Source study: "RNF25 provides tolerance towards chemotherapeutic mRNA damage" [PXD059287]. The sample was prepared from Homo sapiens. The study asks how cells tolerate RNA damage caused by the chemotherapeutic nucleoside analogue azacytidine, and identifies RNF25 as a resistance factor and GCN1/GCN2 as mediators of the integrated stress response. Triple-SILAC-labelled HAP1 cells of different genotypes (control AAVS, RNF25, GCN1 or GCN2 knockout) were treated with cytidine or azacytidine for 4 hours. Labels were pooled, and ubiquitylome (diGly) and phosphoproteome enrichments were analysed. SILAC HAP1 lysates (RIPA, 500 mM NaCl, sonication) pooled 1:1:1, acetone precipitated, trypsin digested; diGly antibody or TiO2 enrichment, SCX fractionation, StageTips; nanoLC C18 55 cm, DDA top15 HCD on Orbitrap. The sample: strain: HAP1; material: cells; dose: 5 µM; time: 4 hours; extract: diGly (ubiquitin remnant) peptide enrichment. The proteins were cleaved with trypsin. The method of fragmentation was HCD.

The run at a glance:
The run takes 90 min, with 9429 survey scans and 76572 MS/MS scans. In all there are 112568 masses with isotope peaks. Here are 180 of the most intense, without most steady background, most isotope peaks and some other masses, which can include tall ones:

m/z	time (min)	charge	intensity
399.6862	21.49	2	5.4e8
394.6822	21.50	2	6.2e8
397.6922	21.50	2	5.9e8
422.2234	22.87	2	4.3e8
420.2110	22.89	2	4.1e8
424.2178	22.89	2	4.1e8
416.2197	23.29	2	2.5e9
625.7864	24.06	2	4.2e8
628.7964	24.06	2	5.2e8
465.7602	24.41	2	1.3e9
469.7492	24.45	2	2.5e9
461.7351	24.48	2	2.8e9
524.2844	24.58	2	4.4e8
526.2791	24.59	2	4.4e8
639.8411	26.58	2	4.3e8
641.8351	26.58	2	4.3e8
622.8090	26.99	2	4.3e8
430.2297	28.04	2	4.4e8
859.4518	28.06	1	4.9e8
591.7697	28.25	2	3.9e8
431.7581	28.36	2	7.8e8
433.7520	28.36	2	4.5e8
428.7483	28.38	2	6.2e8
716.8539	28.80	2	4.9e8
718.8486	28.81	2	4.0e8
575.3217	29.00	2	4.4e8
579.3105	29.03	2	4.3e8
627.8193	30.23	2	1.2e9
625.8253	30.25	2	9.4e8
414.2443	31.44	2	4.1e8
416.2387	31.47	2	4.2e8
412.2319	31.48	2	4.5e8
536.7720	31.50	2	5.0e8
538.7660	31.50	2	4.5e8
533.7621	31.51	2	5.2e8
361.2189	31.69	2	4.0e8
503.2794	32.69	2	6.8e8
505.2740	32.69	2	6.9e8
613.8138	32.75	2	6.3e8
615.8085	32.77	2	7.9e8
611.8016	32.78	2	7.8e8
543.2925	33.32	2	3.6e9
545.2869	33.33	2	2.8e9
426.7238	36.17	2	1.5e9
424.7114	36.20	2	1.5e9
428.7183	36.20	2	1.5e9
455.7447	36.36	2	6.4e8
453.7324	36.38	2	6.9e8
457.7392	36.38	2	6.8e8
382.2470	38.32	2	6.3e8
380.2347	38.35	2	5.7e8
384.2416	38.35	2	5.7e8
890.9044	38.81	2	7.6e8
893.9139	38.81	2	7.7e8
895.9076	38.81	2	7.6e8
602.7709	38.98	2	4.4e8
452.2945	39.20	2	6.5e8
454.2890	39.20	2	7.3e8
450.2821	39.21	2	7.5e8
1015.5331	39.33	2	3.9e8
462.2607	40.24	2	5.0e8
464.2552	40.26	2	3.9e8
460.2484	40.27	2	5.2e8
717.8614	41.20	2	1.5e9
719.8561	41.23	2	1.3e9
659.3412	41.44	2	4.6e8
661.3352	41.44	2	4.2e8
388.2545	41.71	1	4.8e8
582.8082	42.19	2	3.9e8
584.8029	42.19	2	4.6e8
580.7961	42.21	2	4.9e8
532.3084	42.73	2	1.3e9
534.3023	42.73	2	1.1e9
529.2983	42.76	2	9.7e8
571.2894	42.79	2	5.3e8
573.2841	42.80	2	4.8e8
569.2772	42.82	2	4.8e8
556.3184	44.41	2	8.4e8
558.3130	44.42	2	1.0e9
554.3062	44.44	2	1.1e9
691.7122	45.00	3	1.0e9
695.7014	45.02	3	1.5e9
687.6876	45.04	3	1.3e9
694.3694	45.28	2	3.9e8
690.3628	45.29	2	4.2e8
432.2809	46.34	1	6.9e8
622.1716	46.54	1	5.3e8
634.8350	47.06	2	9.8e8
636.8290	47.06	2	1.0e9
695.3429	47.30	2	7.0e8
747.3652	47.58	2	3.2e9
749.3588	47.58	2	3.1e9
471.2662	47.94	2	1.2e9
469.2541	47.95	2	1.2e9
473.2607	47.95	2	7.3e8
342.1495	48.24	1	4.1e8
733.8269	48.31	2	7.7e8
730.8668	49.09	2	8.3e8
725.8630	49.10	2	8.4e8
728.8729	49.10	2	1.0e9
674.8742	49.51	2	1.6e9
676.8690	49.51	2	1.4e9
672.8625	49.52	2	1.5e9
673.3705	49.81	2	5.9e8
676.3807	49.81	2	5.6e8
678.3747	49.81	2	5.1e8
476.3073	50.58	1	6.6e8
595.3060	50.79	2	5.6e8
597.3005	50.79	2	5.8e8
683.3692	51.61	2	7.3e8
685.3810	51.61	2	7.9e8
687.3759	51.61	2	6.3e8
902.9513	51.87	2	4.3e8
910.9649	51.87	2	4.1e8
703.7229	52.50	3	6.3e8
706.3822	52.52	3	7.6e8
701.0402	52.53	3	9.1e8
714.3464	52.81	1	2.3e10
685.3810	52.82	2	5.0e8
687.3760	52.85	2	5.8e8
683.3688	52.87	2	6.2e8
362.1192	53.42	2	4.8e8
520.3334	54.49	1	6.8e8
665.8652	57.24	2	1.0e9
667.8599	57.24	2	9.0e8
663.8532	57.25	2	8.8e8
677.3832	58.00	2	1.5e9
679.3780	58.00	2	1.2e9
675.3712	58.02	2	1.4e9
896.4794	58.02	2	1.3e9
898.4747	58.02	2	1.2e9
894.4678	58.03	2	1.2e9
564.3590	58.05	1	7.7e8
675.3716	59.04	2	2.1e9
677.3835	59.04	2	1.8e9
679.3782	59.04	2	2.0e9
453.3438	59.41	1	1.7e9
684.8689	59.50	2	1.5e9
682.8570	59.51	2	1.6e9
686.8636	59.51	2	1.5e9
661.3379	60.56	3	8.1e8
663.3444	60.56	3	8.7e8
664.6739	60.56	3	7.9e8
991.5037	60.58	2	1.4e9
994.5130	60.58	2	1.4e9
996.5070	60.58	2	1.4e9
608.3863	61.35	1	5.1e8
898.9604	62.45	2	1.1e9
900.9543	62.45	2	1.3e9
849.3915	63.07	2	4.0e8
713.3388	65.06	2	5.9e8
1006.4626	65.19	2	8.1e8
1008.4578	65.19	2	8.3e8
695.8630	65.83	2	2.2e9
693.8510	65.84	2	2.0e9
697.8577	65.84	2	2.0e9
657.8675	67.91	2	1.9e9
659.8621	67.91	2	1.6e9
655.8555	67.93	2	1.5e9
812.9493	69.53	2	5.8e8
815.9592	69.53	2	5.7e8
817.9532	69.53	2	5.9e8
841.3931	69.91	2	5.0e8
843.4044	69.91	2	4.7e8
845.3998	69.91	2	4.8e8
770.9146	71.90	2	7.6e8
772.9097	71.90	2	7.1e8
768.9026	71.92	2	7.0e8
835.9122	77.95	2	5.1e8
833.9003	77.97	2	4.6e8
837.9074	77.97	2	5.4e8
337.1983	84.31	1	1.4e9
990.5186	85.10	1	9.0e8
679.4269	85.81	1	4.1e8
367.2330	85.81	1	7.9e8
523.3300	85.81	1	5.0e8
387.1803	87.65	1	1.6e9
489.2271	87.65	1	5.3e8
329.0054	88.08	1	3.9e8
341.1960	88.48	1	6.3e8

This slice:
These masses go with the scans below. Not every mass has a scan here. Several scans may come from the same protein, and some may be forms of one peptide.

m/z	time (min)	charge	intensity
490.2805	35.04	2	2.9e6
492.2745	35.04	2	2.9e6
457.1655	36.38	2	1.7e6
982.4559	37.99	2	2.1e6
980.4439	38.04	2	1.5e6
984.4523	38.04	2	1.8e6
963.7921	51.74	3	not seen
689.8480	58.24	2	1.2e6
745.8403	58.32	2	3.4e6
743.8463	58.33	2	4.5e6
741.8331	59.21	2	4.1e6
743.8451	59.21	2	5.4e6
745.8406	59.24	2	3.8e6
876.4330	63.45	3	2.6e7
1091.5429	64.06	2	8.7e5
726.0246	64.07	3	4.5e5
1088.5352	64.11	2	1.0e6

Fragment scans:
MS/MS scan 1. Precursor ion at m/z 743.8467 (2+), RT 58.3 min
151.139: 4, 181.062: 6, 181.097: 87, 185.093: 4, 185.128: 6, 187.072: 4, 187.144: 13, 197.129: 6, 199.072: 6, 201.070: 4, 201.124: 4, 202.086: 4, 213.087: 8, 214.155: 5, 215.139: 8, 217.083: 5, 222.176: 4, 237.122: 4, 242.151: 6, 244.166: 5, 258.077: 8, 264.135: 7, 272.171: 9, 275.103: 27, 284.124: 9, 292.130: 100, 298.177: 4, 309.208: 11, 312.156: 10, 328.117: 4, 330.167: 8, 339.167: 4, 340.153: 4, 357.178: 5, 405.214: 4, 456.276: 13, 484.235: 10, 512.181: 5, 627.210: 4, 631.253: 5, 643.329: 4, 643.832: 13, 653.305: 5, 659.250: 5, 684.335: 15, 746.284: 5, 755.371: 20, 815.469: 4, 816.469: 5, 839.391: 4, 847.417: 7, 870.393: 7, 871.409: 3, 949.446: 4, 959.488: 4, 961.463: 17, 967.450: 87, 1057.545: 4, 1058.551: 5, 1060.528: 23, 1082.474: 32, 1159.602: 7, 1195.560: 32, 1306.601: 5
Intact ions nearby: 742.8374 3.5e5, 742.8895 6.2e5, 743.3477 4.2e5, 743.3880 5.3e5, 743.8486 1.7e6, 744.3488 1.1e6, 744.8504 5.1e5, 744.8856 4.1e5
Top candidate: YQIDPDAC[+125.0477]FSAK[+4.0251] (0.90)
Peak annotations: y1 151.139; internal-DP-CO 185.093; internal-DA 187.072; internal-DP 213.087; internal-QI-CO 214.155; y2 222.176; internal-QI 242.151; a2 264.135; b2-NH3 275.103; internal-PDA 284.124; b2 292.130; y3 309.208; internal-DPD 328.117; internal-QID 357.178; b3 405.214; y4 456.276; internal-PDAC[+125.0477] 512.181; y11-H2O^2 653.305; internal-PDAC[+125.0477]F 659.250; y5 684.335; internal-PDAC[+125.0477]FS 746.284; y6 755.371; y7 870.393; y8-H2O 949.446; y8 967.450; y9 1082.474; y10 1195.560; y11-NH3 1306.601

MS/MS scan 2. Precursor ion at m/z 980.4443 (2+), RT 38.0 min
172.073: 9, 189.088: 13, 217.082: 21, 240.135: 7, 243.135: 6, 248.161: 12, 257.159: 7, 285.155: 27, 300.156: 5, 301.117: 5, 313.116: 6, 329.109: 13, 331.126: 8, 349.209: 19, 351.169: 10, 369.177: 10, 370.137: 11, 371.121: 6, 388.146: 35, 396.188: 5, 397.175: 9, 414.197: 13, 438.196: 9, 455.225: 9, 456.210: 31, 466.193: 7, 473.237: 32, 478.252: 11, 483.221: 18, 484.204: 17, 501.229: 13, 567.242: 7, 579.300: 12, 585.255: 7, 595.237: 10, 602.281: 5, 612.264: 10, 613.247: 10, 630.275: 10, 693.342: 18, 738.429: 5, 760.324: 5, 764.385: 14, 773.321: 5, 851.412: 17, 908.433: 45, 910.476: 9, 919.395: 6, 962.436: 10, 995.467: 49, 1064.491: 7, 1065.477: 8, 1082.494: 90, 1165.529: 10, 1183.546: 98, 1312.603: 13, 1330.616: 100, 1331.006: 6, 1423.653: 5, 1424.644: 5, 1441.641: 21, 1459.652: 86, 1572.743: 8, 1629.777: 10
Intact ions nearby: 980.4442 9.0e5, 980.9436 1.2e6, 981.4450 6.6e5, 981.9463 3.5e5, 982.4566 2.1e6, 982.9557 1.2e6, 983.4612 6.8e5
Top candidate: SENGLEFTSSGSANTETTK (0.99)
Peak annotations: internal-NG 172.073; a2 189.088; b2 217.082; internal-LE 243.135; y2 248.161; internal-NGL 285.155; internal-GLE 300.156; internal-ENG 301.117; b3-H2O 313.116; b3 331.126; y3 349.209; b4-H2O 370.137; b4-NH3 371.121; b4 388.146; internal-ENGL 414.197; a5 473.237; y4 478.252; b5-H2O 483.221; b5-NH3 484.204; b5 501.229; y5 579.300; a6 602.281; b6-H2O 612.264; b6-NH3 613.247; b6 630.275; y6 693.342; b7-NH3 760.324; y7 764.385; y8 851.412; y9 908.433; y10 995.467; y11-H2O 1064.491; y11-NH3 1065.477; y11 1082.494; y12-H2O 1165.529; y12 1183.546; y13-H2O 1312.603; y13 1330.616; y14-H2O 1441.641; y14 1459.652; y15 1572.743; y16 1629.777

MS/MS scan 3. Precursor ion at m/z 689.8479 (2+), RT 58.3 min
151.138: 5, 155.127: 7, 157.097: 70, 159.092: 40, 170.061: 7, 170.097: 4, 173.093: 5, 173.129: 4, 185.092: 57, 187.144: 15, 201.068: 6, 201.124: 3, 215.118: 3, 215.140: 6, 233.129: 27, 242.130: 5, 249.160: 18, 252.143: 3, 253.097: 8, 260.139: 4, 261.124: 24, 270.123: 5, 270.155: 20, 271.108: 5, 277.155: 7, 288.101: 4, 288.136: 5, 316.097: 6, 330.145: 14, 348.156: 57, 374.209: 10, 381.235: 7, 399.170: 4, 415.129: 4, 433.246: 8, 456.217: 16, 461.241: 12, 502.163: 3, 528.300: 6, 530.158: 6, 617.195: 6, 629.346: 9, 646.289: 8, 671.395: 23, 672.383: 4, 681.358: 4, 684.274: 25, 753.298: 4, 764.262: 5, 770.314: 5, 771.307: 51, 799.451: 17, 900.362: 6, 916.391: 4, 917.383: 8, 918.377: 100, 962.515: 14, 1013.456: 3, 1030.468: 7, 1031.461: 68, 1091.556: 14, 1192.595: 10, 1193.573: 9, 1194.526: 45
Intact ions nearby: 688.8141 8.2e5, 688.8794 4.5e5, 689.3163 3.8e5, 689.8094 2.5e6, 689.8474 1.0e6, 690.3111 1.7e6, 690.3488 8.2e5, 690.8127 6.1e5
Top candidate: WTEYGLTFTEK[Label:2H(4)] (0.90)
Peak annotations: y1 151.138; imm W 159.092; a2 260.139; b2-H2O 270.123; b2 288.136; b3-H2O 399.170; y4 528.300; y5 629.346; y7 799.451; y8 962.515; y9 1091.556; y10 1192.595

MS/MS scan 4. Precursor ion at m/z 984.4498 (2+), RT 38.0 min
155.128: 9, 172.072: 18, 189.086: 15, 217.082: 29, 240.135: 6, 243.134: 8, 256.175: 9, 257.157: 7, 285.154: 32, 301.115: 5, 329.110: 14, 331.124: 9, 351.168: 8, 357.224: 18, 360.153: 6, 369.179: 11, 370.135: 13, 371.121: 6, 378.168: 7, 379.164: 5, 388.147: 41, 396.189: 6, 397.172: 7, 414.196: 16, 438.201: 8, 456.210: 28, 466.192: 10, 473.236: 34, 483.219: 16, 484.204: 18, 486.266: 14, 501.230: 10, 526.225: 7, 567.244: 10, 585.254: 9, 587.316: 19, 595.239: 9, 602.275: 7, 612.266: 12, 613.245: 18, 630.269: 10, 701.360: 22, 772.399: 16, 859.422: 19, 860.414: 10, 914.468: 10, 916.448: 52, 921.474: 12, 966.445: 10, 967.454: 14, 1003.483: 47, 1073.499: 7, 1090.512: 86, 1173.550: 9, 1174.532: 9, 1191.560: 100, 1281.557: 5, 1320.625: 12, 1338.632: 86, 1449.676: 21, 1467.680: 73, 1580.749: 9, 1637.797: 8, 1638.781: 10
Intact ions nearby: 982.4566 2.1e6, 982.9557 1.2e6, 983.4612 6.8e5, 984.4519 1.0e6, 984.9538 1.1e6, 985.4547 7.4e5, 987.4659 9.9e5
Against scan 2, the neutral mass is about 8.01 Da heavier. The peaks in common include scan 2's b2, b3, b4, b5 and b6. Shifted by that mass: that scan's y2 to 256.175, y3 to 357.224, y4 to 486.266, y5 to 587.316, y6 to 701.360.
Top candidate: SENGLEFTSSGSANTETTK[Label:13C(6)15N(2)] (0.99)
Peak annotations: y1 155.128; internal-NG 172.072; a2 189.086; b2 217.082; internal-LE 243.134; y2 256.175; internal-NGL 285.154; internal-ENG 301.115; b3 331.124; y3 357.224; a4 360.153; b4-H2O 370.135; b4-NH3 371.121; internal-EFT 378.168; b4 388.147; internal-ENGL 414.196; a5 473.236; b5-H2O 483.219; b5-NH3 484.204; y4 486.266; b5 501.230; y5 587.316; a6 602.275; b6-H2O 612.266; b6-NH3 613.245; b6 630.269; y6 701.360; y7 772.399; y8 859.422; y9 916.448; y10 1003.483; y11-NH3 1073.499; y11 1090.512; y12-H2O 1173.550; y12-NH3 1174.532; y12 1191.560; y13-H2O 1320.625; y13 1338.632; y14-H2O 1449.676; y14 1467.680; y15 1580.749; y16 1637.797

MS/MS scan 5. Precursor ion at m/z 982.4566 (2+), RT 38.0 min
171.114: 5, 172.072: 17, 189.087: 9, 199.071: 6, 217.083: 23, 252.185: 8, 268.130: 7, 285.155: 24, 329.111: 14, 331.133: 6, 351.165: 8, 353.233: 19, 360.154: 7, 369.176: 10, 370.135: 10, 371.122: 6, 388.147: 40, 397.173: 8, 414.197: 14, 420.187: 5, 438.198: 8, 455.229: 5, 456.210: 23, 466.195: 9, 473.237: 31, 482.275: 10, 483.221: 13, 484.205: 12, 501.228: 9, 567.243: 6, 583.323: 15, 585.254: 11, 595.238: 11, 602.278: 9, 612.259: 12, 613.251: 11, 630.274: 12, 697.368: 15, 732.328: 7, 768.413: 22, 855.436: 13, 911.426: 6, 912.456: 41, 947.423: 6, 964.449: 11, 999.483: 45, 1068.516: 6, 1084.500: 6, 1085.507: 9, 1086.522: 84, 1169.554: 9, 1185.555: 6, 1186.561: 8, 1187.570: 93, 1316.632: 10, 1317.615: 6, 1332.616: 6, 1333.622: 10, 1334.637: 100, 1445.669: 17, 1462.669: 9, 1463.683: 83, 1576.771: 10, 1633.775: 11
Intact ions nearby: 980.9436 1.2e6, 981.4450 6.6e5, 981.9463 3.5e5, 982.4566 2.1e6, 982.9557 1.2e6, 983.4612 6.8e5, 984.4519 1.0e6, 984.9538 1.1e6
Relative to scan 2, this peptide measures about 4.02 Da heavier. The peaks in common include that scan's b2, b4, b5 and b6. Shifted by that mass: that scan's y2 to 252.185, y3 to 353.233, y4 to 482.275, y5 to 583.323, y6 to 697.368.
Top candidate: SENGLEFTSSGSANTETTK[Label:2H(4)] (0.99)
Peak annotations: internal-GL 171.114; internal-NG 172.072; a2 189.087; b2-H2O 199.071; b2 217.083; y2 252.185; internal-NGL 285.155; y3 353.233; a4 360.154; b4-H2O 370.135; b4-NH3 371.122; b4 388.147; internal-ENGL 414.197; a5 473.237; y4 482.275; b5-H2O 483.221; b5-NH3 484.205; b5 501.228; y5 583.323; a6 602.278; b6-H2O 612.259; b6-NH3 613.251; b6 630.274; y6 697.368; y8 855.436; y9 912.456; y10 999.483; y11-H2O 1068.516; y11 1086.522; y12-H2O 1169.554; y12 1187.570; y13-H2O 1316.632; y13-NH3 1317.615; y13 1334.637; y14-H2O 1445.669; y14 1463.683; y15 1576.771; y16 1633.775

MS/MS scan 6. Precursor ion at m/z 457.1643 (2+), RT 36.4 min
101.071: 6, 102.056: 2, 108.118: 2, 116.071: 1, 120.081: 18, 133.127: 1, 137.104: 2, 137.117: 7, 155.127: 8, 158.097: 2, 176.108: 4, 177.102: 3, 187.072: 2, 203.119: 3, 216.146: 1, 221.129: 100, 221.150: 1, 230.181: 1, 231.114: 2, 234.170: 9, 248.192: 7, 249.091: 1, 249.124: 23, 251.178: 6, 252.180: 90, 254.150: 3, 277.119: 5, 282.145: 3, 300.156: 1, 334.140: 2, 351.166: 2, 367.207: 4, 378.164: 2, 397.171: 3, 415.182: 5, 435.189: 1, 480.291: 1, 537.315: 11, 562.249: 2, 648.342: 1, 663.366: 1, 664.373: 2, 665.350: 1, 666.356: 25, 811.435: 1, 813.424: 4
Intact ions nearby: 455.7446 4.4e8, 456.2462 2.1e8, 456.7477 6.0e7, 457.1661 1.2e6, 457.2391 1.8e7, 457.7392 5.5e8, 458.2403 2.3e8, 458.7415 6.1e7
Top candidate: no reliable match

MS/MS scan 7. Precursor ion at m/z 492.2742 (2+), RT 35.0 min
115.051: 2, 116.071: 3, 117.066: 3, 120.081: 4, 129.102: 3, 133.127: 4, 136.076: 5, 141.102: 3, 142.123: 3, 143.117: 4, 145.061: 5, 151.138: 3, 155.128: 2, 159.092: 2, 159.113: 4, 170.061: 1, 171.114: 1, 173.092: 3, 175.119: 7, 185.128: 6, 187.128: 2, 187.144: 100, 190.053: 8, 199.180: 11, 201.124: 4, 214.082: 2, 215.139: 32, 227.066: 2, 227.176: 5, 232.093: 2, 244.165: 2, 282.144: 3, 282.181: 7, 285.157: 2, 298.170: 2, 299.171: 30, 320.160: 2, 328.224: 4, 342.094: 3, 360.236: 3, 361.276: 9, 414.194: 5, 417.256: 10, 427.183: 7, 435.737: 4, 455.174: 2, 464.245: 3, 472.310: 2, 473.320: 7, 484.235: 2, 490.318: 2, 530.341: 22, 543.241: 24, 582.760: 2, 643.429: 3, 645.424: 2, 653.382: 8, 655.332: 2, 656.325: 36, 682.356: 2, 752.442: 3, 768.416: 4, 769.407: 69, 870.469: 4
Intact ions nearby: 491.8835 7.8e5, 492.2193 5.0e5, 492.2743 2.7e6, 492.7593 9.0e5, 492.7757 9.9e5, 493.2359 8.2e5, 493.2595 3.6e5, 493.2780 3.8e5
Top candidate: TIIIEDNR[Label:13C(6)15N(4)] (0.99)
Peak annotations: y1 185.128; a2 187.144; internal-II-CO 199.180; b2 215.139; internal-II 227.176; y2-NH3 282.144; y2 299.171; b3 328.224; y3 414.194; y4 543.241; y5 656.325; y6 769.407

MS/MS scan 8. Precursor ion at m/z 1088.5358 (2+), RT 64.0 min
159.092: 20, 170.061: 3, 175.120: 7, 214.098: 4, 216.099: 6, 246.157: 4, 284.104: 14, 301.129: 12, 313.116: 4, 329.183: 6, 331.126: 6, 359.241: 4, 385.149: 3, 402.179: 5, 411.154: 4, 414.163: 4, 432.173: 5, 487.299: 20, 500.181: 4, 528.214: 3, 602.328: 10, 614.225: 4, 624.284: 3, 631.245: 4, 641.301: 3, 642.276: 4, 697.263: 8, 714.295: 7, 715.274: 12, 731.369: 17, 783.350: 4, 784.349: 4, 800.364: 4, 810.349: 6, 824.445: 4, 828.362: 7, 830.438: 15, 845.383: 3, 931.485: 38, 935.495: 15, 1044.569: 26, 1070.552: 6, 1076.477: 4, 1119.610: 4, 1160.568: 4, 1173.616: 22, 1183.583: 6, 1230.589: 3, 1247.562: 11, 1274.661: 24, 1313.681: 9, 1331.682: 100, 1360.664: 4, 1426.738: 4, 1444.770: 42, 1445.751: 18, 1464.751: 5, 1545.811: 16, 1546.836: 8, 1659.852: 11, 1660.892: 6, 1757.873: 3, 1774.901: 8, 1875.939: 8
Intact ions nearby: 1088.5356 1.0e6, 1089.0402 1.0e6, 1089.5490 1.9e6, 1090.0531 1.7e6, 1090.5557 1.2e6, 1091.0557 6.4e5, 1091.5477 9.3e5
Top candidate: WNTDNTLGTEITVEDQLAR (0.99)
Peak annotations: imm W 159.092; y1 175.120; internal-NT 216.099; y2 246.157; b2-NH3 284.104; b2 301.129; internal-NTD-H2O 313.116; internal-NTL 329.183; internal-NTD 331.126; y3 359.241; b3-NH3 385.149; b3 402.179; internal-TDNT 432.173; y4 487.299; b4-NH3 500.181; y5 602.328; b5-NH3 614.225; b5 631.245; b6-H2O 714.295; b6-NH3 715.274; y6 731.369; b7-NH3 828.362; y7 830.438; b7 845.383; y8 931.485; y9 1044.569; y10 1173.616; y11 1274.661; y12-H2O 1313.681; y12 1331.682; y13 1444.770; y14 1545.811; y15 1659.852; y16-NH3 1757.873; y16 1774.901; y17 1875.939

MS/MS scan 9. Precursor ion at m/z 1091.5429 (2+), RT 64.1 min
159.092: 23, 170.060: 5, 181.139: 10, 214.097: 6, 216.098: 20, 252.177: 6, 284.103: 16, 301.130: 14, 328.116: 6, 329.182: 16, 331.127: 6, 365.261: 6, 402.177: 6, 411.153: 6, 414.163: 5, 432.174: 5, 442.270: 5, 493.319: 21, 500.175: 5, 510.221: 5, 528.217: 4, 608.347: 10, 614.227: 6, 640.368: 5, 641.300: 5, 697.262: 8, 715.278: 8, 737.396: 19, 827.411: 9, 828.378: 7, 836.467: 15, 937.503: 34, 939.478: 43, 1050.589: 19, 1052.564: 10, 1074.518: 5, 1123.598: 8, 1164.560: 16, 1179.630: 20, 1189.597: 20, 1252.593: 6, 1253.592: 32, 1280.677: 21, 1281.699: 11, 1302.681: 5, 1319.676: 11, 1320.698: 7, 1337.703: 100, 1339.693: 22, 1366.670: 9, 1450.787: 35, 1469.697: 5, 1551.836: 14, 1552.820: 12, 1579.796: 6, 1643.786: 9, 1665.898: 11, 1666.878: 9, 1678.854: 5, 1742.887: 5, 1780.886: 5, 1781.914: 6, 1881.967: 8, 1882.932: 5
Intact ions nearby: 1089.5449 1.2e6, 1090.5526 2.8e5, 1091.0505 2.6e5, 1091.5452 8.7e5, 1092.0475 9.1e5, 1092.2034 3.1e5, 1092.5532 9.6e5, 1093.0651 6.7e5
Against scan 8, this peptide measures about 6.01 Da heavier. The peaks in common include that scan's b2 and b3. Shifted by that mass: that scan's y1 to 181.139, y2 to 252.177, y3 to 365.261, y4 to 493.319, y5 to 608.347.
Top candidate: WNTDNTLGTEITVEDQLAR[Label:13C(6)] (0.99)
Peak annotations: imm W 159.092; y1 181.139; internal-NT 216.098; y2 252.177; b2-NH3 284.103; b2 301.130; internal-NTL 329.182; internal-NTD 331.127; y3 365.261; b3 402.177; internal-TDNT 432.174; y4 493.319; b4-NH3 500.175; y5 608.347; b5-NH3 614.227; y6 737.396; y7 836.467; y8 937.503; y9 1050.589; y10 1179.630; y11 1280.677; y12 1337.703; y13 1450.787; y14 1551.836; y17 1881.967

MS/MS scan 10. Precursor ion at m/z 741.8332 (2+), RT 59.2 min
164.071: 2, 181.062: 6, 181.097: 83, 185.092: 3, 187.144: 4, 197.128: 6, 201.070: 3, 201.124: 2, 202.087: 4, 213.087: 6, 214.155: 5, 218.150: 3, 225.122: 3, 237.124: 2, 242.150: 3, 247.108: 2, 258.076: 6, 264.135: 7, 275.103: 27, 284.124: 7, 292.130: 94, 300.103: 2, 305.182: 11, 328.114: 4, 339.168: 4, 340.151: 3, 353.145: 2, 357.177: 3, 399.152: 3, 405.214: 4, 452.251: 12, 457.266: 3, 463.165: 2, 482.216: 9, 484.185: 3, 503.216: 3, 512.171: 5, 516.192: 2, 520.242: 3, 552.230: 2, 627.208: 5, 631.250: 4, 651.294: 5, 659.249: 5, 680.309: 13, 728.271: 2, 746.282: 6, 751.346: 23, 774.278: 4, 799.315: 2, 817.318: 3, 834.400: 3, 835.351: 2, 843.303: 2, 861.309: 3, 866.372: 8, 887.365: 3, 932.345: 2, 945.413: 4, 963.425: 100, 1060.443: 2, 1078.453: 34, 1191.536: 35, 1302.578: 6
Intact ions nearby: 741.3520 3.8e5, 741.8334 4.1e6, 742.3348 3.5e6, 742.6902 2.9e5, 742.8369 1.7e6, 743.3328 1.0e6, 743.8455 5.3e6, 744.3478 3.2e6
Relative to scan 1, the neutral mass is about 4.03 Da lighter. Shared peaks include scan 1's b2 and b3. Shifted by that mass: scan 1's y2 to 218.150, y3 to 305.182, y4 to 452.251, y5 to 680.309, y6 to 751.346.
Top candidate: YQIDPDAC[+125.0477]FSAK (0.90)
Peak annotations: internal-DP-CO 185.092; y2-NH3 201.124; internal-DP 213.087; internal-QI-CO 214.155; y2 218.150; internal-QI 242.150; a2 264.135; b2-NH3 275.103; internal-PDA 284.124; b2 292.130; internal-AC[+125.0477] 300.103; y3 305.182; internal-DPD 328.114; internal-QID 357.177; internal-DPDA 399.152; b3 405.214; y4 452.251; internal-C[+125.0477]FS 463.165; y8^2 482.216; b4-NH3 503.216; b4 520.242; y11-H2O^2 651.294; internal-PDAC[+125.0477]F 659.249; y5 680.309; internal-PDAC[+125.0477]FS 746.282; y6 751.346; y7 866.372; y8-H2O 945.413; y8 963.425; y9-H2O 1060.443; y9 1078.453; y10 1191.536; y11-NH3 1302.578

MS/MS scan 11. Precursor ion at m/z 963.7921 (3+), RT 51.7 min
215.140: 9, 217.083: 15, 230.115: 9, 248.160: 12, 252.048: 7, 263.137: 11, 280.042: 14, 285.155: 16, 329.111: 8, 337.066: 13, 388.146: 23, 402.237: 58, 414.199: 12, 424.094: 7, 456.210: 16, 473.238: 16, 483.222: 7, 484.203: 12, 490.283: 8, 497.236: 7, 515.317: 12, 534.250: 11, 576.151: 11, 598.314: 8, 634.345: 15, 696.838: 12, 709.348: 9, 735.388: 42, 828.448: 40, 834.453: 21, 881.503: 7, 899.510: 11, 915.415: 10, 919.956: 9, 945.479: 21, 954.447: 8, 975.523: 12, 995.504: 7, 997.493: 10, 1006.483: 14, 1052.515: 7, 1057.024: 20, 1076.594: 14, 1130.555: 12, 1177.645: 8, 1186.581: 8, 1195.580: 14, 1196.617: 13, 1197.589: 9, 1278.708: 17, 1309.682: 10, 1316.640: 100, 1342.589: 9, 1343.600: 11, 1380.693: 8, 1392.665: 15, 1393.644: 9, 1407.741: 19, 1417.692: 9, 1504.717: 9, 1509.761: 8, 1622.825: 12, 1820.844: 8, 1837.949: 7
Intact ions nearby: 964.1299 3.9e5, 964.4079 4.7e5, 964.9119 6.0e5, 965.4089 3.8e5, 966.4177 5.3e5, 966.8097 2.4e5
Against scan 2, the neutral mass is about 929.48 Da heavier. The peaks in common include scan 2's b2, b4 and y2. Moved by the same mass: that scan's y3 to 1278.708 (y11 here), y4 to 1407.741 (y12 here), y6 to 1622.825 (y14 here), y9 to 1837.949 (y17 here).
Top candidate: SENGLEFTSSGSANTETTK[GG]VTGSLETK (0.99)
Peak annotations: b2 217.083; y2 248.160; internal-NGL 285.155; b4 388.146; internal-ENGL 414.199; b5-H2O 483.222; b5-NH3 484.203; y4 490.283; y6 634.345; y7 735.388; y8 834.453; y18-NH3^2 954.447; y19-H2O^2 997.493; y19^2 1006.483; y20^2 1057.024; y9 1076.594; y21^2 1130.555; y10 1177.645; y22-NH3^2 1186.581; y11 1278.708; y26-H2O^2 1392.665; y12 1407.741; y14 1622.825; y17 1837.949

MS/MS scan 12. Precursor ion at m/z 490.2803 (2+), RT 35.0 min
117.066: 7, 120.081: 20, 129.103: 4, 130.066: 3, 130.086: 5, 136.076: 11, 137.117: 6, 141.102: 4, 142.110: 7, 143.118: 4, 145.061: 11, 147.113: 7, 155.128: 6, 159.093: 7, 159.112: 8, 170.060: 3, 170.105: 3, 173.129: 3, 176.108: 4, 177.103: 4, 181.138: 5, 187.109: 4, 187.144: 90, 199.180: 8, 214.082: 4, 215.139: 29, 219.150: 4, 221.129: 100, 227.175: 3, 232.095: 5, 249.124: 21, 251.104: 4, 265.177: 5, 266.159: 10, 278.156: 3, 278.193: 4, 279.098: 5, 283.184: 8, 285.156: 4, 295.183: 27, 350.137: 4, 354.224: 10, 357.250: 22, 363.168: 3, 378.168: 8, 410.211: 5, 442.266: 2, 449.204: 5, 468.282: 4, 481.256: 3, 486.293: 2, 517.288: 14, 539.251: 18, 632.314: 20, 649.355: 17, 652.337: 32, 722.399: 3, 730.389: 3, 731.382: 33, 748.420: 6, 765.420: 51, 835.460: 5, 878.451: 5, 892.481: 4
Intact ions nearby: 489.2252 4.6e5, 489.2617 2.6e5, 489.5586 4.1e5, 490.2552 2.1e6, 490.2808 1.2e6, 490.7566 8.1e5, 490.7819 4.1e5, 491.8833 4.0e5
Compared with scan 7, the neutral mass is about 3.99 Da lighter. Recurring here: scan 7's b2. Shifted by that mass: scan 7's y1 to 181.138, y2 to 295.183, y3 to 410.211, y4 to 539.251, y5 to 652.337.
Top candidate: TIIIEDNR[Label:13C(6)] (0.99)
Peak annotations: y1 181.138; a2 187.144; b2 215.139; y2-NH3 278.156; y2 295.183; y3 410.211; y4 539.251; y5 652.337; y6 765.420

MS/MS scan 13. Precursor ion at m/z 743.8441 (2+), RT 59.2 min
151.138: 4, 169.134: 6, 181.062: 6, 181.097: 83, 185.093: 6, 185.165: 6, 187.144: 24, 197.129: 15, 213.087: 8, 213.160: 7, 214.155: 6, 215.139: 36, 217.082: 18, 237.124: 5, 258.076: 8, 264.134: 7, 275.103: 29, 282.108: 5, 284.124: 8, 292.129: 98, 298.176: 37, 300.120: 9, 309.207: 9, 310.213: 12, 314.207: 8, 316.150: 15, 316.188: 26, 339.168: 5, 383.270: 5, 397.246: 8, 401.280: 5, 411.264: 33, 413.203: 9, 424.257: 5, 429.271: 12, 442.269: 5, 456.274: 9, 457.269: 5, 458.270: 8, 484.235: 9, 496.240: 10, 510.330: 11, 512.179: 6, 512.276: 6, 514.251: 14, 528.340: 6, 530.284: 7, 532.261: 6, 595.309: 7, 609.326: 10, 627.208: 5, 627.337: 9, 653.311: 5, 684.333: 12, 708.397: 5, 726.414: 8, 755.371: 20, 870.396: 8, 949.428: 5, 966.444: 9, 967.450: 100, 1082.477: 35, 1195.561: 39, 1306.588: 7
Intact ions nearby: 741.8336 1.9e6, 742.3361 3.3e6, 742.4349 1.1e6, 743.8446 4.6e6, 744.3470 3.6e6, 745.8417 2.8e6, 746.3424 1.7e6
The same precursor as scan 1. The peaks in common include scan 1's y3, y4, y5, y6, y7, y8, y9 and y10.
Top candidate: YQIDPDAC[+125.0477]FSAK[+4.0251] (0.90)
Peak annotations: y1 151.138; internal-DP-CO 185.093; internal-DP 213.087; a2 264.134; b2-NH3 275.103; internal-PDA 284.124; b2 292.129; y3 309.207; y4 456.274; internal-PDAC[+125.0477] 512.179; y11-H2O^2 653.311; y5 684.333; y6 755.371; y7 870.396; y8 967.450; y9 1082.477; y10 1195.561; y11-NH3 1306.588

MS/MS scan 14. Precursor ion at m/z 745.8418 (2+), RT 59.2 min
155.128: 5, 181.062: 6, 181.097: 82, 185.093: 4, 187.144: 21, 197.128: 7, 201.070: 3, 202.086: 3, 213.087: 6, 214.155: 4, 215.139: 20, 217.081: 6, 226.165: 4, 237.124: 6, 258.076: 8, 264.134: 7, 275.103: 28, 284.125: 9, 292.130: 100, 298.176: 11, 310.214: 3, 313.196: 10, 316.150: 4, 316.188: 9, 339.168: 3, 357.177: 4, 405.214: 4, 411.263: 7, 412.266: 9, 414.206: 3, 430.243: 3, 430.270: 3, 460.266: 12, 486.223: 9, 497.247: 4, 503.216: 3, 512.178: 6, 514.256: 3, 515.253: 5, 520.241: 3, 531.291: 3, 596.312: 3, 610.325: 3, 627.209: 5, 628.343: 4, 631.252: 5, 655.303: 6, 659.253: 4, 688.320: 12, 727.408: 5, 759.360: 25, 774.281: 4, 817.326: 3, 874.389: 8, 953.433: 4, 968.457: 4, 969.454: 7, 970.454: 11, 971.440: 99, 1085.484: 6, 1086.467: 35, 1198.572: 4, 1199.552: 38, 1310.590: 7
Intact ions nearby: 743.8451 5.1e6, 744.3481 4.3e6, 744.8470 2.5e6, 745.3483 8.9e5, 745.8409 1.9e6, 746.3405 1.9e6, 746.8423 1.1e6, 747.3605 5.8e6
Compared with scan 10, this peptide measures about 8.02 Da heavier. Shared peaks include that scan's b2, b3 and b4. Shifted by that mass: scan 10's y2 to 226.165, y3 to 313.196, y4 to 460.266, y5 to 688.320, y6 to 759.360.
Top candidate: YQIDPDAC[+125.0477]FSAK[+8.0142] (0.90)
Peak annotations: y1 155.128; internal-DP-CO 185.093; internal-DP 213.087; y2 226.165; a2 264.134; b2-NH3 275.103; internal-PDA 284.125; b2 292.130; y3 313.196; internal-QID 357.177; b3 405.214; y4 460.266; y8^2 486.223; b4-NH3 503.216; internal-PDAC[+125.0477] 512.178; b4 520.241; y11-H2O^2 655.303; internal-PDAC[+125.0477]F 659.253; y5 688.320; y6 759.360; y7 874.389; y8-H2O 953.433; y8 971.440; y9 1086.467; y10 1199.552; y11-NH3 1310.590

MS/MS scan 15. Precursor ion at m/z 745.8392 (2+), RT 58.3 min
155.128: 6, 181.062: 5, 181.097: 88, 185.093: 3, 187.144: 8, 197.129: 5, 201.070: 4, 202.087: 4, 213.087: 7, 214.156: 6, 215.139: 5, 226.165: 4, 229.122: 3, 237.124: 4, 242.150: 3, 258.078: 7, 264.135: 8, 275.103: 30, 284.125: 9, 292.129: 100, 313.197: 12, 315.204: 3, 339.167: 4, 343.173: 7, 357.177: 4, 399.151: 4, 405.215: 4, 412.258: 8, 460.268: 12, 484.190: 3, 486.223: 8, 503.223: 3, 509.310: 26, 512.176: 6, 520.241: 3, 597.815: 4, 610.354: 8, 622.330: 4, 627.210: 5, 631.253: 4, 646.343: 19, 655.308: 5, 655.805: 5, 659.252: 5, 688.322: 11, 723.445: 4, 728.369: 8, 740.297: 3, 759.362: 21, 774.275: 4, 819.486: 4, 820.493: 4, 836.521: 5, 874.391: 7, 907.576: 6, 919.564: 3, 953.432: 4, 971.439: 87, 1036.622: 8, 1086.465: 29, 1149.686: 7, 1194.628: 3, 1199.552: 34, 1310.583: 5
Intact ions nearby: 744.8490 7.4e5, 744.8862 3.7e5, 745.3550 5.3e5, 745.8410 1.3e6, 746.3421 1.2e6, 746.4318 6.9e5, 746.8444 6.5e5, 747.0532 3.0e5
Same precursor as scan 14. Recurring here: that scan's y4, y5, y6, y7, y8, y8^2, y9 and y10.
Top candidate: YQIDPDAC[+125.0477]FSAK[+8.0142] (0.90)
Peak annotations: y1 155.128; internal-DP-CO 185.093; internal-DP 213.087; internal-QI-CO 214.156; y2 226.165; internal-QI 242.150; a2 264.135; b2-NH3 275.103; internal-PDA 284.125; b2 292.129; y3 313.197; internal-QID 357.177; internal-DPDA 399.151; b3 405.215; y4 460.268; y8^2 486.223; b4 520.241; y11-H2O^2 655.308; y11-H2O^2 13C 655.805; internal-PDAC[+125.0477]F 659.252; y5 688.322; y6 759.362; y7 874.391; y8-H2O 953.432; y8 971.439; y9 1086.465; y10 1199.552; y11-NH3 1310.583

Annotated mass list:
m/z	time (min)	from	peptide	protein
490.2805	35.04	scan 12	TIIIEDNR[Label:13C(6)]	TIMM21
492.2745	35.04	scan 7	TIIIEDNR[Label:13C(6)15N(4)]	TIMM21
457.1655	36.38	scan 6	unknown	-
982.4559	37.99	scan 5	SENGLEFTSSGSANTETTK[Label:2H(4)]	VDAC1
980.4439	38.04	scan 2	SENGLEFTSSGSANTETTK	VDAC1
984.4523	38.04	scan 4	SENGLEFTSSGSANTETTK[Label:13C(6)15N(2)]	VDAC1
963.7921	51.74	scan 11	SENGLEFTSSGSANTETTK[GG]VTGSLETK	VDAC1
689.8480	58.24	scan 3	WTEYGLTFTEK[Label:2H(4)]	VDAC1
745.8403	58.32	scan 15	YQIDPDAC[+125.0477]FSAK[+8.0142]	VDAC1
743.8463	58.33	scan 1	YQIDPDAC[+125.0477]FSAK[+4.0251]	VDAC1
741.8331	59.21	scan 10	YQIDPDAC[+125.0477]FSAK	VDAC1
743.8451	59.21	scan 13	YQIDPDAC[+125.0477]FSAK[+4.0251]	VDAC1
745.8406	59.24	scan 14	YQIDPDAC[+125.0477]FSAK[+8.0142]	VDAC1
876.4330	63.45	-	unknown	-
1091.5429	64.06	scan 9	WNTDNTLGTEITVEDQLAR[Label:13C(6)]	VDAC1
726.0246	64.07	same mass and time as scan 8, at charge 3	WNTDNTLGTEITVEDQLAR	VDAC1
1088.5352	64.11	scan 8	WNTDNTLGTEITVEDQLAR	VDAC1

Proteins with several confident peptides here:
- Scans 1, 2, 3, 4, 5, 8, 9, 10, 11, 13, 14 and 15: 5 peptides of Non-selective voltage-gated ion channel VDAC1 (VDAC1, P21796). These scans cover residues 35-61, 64-93 and 225-236 of its 283 residues.